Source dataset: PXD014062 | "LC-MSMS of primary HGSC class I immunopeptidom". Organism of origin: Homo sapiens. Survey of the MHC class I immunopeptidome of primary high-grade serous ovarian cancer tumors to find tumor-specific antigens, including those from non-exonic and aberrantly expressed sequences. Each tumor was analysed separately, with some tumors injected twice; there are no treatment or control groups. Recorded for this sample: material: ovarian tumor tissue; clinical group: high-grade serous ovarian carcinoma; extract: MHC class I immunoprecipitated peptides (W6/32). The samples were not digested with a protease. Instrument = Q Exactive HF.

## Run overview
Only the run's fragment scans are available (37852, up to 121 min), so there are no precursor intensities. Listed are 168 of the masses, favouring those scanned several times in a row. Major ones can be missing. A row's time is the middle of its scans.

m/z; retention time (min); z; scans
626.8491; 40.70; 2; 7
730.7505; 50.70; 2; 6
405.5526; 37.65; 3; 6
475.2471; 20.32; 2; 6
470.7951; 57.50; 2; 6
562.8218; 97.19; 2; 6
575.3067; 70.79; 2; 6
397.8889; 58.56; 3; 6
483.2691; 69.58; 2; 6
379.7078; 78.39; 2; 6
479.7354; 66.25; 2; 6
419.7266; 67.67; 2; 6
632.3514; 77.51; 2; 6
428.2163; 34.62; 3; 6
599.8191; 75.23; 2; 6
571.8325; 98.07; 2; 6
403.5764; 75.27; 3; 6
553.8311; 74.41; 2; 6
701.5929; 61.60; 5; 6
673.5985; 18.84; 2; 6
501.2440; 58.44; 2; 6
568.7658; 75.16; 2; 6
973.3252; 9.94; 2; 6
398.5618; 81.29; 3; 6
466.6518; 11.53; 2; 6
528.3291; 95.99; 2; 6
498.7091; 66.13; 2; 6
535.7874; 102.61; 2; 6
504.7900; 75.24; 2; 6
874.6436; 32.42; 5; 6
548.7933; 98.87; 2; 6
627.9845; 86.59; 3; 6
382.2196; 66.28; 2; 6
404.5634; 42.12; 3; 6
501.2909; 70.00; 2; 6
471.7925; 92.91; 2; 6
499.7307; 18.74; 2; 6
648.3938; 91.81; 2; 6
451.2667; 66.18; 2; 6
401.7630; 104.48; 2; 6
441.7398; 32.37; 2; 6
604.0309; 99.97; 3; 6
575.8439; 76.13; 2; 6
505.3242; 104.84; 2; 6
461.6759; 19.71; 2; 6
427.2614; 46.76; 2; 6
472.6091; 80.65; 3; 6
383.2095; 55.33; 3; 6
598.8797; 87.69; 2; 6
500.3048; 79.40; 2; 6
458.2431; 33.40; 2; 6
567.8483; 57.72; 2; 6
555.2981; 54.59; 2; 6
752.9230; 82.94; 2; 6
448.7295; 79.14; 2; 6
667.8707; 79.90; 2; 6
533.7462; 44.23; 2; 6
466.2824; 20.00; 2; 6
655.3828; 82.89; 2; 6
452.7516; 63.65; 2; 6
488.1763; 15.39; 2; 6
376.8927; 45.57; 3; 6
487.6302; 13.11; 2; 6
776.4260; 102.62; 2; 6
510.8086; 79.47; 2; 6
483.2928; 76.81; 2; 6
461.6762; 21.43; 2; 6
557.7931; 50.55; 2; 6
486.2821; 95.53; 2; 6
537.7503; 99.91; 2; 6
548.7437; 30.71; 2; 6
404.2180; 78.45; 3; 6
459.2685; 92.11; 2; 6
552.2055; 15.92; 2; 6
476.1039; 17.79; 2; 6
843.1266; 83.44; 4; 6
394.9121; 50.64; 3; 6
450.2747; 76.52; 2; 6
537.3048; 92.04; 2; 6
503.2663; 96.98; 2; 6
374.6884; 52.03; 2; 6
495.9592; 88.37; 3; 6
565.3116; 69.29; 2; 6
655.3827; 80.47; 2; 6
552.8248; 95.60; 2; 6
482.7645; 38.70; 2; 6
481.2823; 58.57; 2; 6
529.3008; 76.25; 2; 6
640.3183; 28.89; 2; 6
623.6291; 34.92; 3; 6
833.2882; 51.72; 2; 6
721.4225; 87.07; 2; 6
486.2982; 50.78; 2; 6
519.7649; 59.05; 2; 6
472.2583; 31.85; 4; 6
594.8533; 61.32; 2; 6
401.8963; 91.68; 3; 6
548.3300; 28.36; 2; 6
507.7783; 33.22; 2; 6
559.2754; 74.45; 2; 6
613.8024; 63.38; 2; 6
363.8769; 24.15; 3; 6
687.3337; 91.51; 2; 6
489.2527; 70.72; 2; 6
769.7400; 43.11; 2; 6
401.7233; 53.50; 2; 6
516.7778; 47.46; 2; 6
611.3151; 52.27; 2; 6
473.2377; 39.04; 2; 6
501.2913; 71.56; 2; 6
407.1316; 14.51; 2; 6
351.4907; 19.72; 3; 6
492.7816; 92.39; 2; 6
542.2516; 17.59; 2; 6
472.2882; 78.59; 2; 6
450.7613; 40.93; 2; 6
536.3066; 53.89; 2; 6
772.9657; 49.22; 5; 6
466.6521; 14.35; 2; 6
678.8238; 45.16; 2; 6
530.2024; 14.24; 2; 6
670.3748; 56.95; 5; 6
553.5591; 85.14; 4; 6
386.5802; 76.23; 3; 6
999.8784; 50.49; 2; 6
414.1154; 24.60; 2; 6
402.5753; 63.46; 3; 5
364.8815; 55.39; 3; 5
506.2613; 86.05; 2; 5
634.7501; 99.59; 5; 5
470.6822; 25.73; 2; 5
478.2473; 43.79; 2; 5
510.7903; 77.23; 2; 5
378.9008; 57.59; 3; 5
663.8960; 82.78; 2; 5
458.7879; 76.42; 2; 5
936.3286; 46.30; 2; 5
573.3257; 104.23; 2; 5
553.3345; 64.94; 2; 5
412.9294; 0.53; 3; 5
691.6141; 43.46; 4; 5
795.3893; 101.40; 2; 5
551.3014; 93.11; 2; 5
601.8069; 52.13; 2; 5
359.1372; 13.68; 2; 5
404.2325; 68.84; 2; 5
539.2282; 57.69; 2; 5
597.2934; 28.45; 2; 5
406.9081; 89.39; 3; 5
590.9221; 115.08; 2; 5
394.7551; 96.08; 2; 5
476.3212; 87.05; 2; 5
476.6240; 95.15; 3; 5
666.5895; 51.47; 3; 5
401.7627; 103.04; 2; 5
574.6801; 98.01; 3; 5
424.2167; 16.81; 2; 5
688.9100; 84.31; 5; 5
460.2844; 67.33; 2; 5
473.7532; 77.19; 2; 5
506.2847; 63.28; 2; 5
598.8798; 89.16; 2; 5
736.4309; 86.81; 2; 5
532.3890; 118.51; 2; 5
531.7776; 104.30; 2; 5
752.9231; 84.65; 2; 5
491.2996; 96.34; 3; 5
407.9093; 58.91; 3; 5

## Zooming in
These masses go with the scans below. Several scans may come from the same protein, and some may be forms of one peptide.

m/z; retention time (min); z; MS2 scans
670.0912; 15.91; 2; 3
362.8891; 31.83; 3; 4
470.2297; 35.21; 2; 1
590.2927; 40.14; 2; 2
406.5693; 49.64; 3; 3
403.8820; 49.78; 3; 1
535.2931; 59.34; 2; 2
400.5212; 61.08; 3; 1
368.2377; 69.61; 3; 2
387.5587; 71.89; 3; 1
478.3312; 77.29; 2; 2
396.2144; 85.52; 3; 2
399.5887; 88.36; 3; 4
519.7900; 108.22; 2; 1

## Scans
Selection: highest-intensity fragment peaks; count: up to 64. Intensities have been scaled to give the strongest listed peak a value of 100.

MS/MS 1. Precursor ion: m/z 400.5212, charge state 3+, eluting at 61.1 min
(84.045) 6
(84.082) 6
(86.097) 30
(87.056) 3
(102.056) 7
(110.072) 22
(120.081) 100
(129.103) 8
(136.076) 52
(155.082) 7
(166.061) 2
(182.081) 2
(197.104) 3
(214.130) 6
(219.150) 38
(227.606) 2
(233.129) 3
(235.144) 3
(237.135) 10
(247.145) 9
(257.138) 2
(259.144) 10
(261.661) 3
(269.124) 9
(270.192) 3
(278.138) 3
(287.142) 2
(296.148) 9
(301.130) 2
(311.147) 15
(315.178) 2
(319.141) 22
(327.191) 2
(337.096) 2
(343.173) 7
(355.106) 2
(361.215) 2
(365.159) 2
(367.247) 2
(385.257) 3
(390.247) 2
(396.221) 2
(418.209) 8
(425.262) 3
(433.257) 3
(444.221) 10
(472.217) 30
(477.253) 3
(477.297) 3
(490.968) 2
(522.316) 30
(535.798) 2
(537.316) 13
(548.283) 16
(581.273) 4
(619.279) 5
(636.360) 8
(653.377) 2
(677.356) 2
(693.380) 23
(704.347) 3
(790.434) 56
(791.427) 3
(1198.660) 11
Ranked matches:
  GREEFYVHY: near certain, 99%
Fragment assignments: 84.045 immonium E-H2O, 102.056 immonium E, 110.072 immonium H, 120.081 immonium F, 136.076 immonium Y, 182.081 y1, 197.104 b2-NH3, 214.130 b2, 227.606 b4-H2O^2, 301.130 y2-H2O, 315.178 a3, 319.141 y2, 343.173 b3, 418.209 y3, 444.221 a4, 472.217 b4, 581.273 y4, 619.279 b5
Apparently also in the isolation window: RIYDIFRSK [z=3] - 270.192 b2, 390.247 y3, 433.257 b3, 537.316 y4, 548.283 b4

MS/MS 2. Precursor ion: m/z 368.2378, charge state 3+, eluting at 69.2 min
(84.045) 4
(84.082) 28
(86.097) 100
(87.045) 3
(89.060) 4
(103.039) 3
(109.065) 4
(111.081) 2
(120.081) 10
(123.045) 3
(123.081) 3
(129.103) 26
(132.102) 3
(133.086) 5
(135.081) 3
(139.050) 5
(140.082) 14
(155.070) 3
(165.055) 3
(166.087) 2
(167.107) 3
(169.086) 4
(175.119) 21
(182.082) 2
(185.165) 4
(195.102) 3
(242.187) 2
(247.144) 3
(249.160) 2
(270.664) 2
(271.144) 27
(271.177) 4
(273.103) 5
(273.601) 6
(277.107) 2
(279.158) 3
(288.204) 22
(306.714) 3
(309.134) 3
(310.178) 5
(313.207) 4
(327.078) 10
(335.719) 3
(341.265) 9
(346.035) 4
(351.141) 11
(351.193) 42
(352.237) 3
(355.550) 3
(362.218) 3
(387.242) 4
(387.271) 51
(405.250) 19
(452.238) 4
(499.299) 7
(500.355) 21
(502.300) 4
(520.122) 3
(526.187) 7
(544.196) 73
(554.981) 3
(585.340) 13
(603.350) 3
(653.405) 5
Ranked matches:
  KLYPTLVIR: near certain, 99%
Fragment assignments: 84.082 immonium K-NH3, 86.097 immonium L/I, 175.119 y1, 242.187 b2, 271.177 y2-NH3, 288.204 y2, 387.242 b3-H2O, 387.271 y3, 405.250 b3, 500.355 y4, 502.300 b4, 585.340 b5-H2O, 603.350 b5

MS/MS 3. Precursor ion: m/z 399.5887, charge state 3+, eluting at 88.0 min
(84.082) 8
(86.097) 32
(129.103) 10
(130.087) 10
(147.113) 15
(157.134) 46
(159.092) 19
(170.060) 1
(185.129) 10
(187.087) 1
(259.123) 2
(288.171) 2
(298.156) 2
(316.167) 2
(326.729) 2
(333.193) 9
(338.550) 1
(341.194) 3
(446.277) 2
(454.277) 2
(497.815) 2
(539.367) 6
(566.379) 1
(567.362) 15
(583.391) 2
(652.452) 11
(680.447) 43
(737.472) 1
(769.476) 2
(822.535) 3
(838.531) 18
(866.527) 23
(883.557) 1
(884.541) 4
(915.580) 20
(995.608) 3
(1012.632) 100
Ranked matches:
  ALPSRILLWK: near certain, 99%
Fragment assignments: 84.082 immonium K-NH3, 86.097 immonium L/I, 129.103 y1-H2O, 130.087 y1-NH3, 147.113 y1, 157.134 a2, 159.092 immonium W, 185.129 b2, 316.167 y2-NH3, 333.193 y2, 341.194 internal PSR, 446.277 y3, 454.277 internal LPSR, 497.815 y8-H2O^2, 567.362 internal PSRIL, 680.447 internal PSRILL, 915.580 y7, 995.608 y8-NH3, 1012.632 y8

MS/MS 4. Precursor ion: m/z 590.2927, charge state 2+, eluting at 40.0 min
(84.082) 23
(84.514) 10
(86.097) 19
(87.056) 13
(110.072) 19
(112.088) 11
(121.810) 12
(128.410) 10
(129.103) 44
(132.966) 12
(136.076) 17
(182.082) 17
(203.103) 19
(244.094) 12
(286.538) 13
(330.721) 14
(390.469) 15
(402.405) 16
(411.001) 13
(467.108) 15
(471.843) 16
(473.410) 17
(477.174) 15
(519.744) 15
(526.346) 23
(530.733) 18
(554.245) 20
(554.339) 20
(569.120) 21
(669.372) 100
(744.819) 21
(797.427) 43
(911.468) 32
Ranked matches:
  GRIQVDQNSY: near certain, 99%
Fragment assignments: 86.097 immonium L/I, 87.056 immonium N, 112.088 immonium R-NH3, 136.076 immonium Y, 182.082 y1, 526.346 a5, 554.339 b5, 669.372 b6, 797.427 b7, 911.468 b8

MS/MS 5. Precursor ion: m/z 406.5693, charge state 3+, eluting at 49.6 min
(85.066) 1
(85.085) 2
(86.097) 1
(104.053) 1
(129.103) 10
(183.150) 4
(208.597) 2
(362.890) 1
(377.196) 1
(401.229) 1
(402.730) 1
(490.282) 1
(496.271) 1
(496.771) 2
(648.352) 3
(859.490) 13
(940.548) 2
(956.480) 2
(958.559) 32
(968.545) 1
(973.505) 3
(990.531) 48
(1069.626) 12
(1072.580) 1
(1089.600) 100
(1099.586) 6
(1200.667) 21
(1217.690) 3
Ranked matches:
  KVWRGTLARM: near certain, 99%
Fragment assignments: 86.097 immonium L/I, 104.053 immonium M, 377.196 y3, 402.730 y7^2, 490.282 y4, 648.352 y6, 973.505 y8-NH3, 990.531 y8, 1072.580 y9-NH3, 1089.600 y9, 1217.690 precursor

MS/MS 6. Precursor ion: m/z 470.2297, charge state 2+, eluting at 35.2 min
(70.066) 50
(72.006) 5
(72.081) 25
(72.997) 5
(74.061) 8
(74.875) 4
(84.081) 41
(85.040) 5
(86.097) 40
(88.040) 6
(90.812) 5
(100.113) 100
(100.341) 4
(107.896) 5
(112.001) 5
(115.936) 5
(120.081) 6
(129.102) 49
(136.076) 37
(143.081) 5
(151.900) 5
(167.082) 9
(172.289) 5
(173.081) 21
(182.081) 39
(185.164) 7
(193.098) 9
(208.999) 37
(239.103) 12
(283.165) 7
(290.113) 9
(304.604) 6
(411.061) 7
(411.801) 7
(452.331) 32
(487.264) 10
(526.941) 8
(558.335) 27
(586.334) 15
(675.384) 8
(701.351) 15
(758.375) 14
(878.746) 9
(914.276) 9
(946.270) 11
Ranked matches:
  SRVSGVDGY: near certain, 99%
Fragment assignments: 72.081 immonium V, 88.040 immonium D, 136.076 immonium Y, 182.081 y1, 239.103 y2, 487.264 b5, 558.335 a6, 586.334 b6, 701.351 b7, 758.375 b8

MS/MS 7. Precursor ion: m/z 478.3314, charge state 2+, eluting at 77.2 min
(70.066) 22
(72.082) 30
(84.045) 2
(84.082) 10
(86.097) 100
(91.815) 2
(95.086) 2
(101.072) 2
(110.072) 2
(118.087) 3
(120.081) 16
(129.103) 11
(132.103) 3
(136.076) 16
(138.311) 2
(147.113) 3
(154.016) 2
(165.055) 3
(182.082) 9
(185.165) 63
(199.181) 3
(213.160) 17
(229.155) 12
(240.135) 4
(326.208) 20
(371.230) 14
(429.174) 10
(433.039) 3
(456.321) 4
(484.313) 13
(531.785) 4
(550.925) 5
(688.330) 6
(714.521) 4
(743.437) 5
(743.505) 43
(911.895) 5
Ranked matches:
  IVGTVLIIK: long shot, 35%
  IVSALVKIL: long shot, 15%
  other: toss-up, 50%
Fragment assignments for the leading candidate: 72.082 immonium V, 84.082 immonium K-NH3, 86.097 immonium L/I, 129.103 y1-H2O, 147.113 y1, 185.165 a2, 213.160 b2, 371.230 b4, 743.505 y7

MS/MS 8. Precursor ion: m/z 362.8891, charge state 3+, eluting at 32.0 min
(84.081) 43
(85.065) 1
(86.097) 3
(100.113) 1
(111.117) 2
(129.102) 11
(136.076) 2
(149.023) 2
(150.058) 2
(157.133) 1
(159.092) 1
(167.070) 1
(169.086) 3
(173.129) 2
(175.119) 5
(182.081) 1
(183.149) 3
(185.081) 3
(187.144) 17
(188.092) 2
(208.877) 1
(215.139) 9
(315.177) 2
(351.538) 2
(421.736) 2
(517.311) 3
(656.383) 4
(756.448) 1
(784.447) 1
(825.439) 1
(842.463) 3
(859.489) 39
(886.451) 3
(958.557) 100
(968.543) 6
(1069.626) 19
Compared with scan 5, this peptide measures about 131.04 Da lighter. Shifted by that mass: scan 5's y6 to 517.311 (y5 here), y8 to 859.489 (y7 here), y9 to 958.557 (y8 here).
Ranked matches:
  KVWRGTLAR: near certain, 99%
Fragment assignments: 84.081 immonium K-NH3, 86.097 immonium L/I, 159.092 immonium W, 175.119 y1, 187.144 internal TL-CO, 215.139 internal TL, 315.177 internal RGT, 421.736 y7-NH3^2, 517.311 y5, 656.383 y6-NH3, 842.463 y7-NH3, 859.489 y7, 958.557 y8

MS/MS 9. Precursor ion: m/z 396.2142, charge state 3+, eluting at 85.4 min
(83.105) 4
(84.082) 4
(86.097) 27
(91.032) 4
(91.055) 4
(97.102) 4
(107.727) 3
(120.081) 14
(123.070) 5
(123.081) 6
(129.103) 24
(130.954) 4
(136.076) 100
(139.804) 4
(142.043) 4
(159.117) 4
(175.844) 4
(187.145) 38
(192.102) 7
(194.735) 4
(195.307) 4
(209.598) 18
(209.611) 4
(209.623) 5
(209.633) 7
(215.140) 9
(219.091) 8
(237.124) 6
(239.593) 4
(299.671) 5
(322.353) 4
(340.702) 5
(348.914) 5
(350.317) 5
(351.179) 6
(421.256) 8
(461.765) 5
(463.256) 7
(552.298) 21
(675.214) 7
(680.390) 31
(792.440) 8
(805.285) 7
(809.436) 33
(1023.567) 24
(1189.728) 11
Ranked matches:
  YTLEKMFRV: near certain, 99%
Fragment assignments: 84.082 immonium K-NH3, 86.097 immonium L/I, 120.081 immonium F, 136.076 immonium Y, 187.145 internal TL-CO, 215.140 internal TL, 237.124 a2, 340.702 y5^2, 421.256 y3, 461.765 y7^2, 552.298 y4, 680.390 y5, 809.436 y6, 1023.567 y8

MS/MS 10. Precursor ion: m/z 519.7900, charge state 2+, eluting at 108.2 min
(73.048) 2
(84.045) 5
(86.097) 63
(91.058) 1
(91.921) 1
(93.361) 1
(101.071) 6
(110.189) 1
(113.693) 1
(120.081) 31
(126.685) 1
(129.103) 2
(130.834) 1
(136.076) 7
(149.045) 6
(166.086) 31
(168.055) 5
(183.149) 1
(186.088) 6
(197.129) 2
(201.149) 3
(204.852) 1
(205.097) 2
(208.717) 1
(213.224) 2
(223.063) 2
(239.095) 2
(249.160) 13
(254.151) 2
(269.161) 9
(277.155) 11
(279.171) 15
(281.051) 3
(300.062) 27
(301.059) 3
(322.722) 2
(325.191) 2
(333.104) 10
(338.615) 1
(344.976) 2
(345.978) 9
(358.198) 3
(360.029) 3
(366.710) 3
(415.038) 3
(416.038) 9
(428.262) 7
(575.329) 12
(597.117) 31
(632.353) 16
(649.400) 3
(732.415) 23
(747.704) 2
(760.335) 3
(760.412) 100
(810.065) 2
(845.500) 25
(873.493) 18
Ranked matches:
  TRGLFGQLF: near certain, 99%
Fragment assignments: 84.045 immonium Q-NH3, 86.097 immonium L/I, 101.071 immonium Q, 120.081 immonium F, 166.086 y1, 186.088 internal GQ, 205.097 internal FG, 279.171 y2, 428.262 b4, 575.329 b5, 632.353 b6, 732.415 a7, 760.412 b7, 845.500 a8, 873.493 b8

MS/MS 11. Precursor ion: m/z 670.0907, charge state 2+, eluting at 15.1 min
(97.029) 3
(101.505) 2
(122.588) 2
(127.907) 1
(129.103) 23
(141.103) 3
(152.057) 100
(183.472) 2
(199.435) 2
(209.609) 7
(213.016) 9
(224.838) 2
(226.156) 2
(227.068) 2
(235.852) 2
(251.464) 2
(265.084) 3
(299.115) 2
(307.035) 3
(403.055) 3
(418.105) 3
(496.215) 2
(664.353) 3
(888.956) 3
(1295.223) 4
Ranked matches: unassigned

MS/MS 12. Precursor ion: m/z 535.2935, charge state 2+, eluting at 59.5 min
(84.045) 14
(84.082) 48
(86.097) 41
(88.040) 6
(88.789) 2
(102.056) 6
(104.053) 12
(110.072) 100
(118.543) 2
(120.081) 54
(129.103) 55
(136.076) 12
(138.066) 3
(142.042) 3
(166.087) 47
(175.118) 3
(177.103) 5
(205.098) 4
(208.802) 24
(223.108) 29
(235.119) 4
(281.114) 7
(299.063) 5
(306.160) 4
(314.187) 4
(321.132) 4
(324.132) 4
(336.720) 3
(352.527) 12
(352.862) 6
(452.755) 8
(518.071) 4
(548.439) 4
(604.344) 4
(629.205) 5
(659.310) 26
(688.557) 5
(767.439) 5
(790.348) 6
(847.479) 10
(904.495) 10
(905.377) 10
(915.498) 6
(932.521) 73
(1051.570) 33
Ranked matches:
  HPRIITEGF: near certain, 98%
Fragment assignments: 84.045 immonium E-H2O, 86.097 immonium L/I, 102.056 immonium E, 110.072 immonium H, 120.081 immonium F, 166.087 y1, 205.098 y2-H2O, 223.108 y2, 235.119 b2, 452.755 b8^2, 847.479 b7, 904.495 b8, 915.498 y8-NH3, 932.521 y8

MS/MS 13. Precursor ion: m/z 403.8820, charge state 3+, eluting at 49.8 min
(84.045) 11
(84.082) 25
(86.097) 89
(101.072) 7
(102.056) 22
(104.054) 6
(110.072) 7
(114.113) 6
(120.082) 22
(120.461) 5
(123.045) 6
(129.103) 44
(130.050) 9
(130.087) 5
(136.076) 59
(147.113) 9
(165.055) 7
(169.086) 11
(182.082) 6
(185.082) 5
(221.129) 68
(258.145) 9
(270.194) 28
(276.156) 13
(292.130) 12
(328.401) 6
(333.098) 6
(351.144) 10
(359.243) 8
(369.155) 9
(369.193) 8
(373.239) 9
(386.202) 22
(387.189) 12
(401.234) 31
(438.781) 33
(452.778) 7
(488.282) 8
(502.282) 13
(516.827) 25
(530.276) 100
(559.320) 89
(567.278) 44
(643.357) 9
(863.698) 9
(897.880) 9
Ranked matches:
  RLMEIYQEK: near certain, 99%
Fragment assignments: 84.045 immonium E-H2O, 84.082 immonium K-NH3, 86.097 immonium L/I, 101.072 immonium Q, 102.056 immonium E, 104.054 immonium M, 129.103 y1-H2O, 130.087 y1-NH3, 136.076 immonium Y, 147.113 y1, 258.145 y2-H2O, 270.194 b2, 276.156 y2, 292.130 internal YQ, 373.239 a3, 386.202 y3-H2O, 387.189 y3-NH3, 401.234 b3, 502.282 a4, 530.276 b4, 567.278 y4, 643.357 b5

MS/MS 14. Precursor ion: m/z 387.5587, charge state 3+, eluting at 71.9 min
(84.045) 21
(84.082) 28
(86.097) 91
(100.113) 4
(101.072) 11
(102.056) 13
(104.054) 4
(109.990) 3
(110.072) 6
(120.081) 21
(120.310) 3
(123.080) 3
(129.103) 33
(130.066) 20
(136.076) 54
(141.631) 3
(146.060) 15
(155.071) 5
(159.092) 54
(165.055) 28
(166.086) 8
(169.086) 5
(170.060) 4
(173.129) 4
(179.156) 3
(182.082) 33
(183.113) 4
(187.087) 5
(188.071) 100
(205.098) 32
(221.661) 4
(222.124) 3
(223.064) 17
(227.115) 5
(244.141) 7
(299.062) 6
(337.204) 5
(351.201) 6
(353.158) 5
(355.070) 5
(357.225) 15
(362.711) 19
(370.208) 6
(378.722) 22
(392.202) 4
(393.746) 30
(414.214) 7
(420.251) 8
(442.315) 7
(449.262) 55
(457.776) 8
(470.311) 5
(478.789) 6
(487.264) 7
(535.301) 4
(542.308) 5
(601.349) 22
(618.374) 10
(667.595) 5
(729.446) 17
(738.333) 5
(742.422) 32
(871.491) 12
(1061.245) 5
Ranked matches:
  SRLIMKQVW: near certain, 99%
Fragment assignments: 84.045 immonium Q-NH3, 84.082 immonium K-NH3, 86.097 immonium L/I, 101.072 immonium Q, 104.054 immonium M, 159.092 immonium W, 187.087 y1-H2O, 205.098 y1, 227.115 b2-NH3, 244.141 b2, 357.225 b3, 414.214 y3-H2O, 420.251 b7-H2O^2, 442.315 a4, 470.311 b4, 478.789 b8^2, 542.308 y4-H2O, 601.349 b5, 729.446 b6

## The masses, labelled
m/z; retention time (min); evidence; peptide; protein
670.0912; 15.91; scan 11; no label; -
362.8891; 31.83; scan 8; KVWRGTLAR; MYO1D
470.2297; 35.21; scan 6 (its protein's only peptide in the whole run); SRVSGVDGY; MCM6 (rests on one peptide)
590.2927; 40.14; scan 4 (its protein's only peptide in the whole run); GRIQVDQNSY; SCIN (rests on one peptide)
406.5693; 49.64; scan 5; KVWRGTLARM; MYO1D
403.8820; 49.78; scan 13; RLMEIYQEK; GCN1
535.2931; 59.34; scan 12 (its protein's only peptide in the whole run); HPRIITEGF; CCT6A (rests on one peptide)
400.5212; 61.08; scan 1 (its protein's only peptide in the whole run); GREEFYVHY; KAT8 (rests on one peptide)
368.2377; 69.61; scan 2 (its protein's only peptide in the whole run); KLYPTLVIR; ELP3 (rests on one peptide)
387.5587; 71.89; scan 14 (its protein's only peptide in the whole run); SRLIMKQVW; SYMPK (rests on one peptide)
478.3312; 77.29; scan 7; IVGTVLIIK (only a guess); HLA-DPA1, if the peptide is right
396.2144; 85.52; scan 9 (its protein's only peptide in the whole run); YTLEKMFRV; TRO (rests on one peptide)
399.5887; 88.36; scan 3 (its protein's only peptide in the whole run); ALPSRILLWK; MXRA8 (rests on one peptide)
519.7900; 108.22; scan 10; TRGLFGQLF; UBA1

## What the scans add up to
- Scans 5 and 8: 2 peptides of Unconventional myosin-Id (MYO1D, O94832). These scans cover residues 707-716 of its 1006 residues.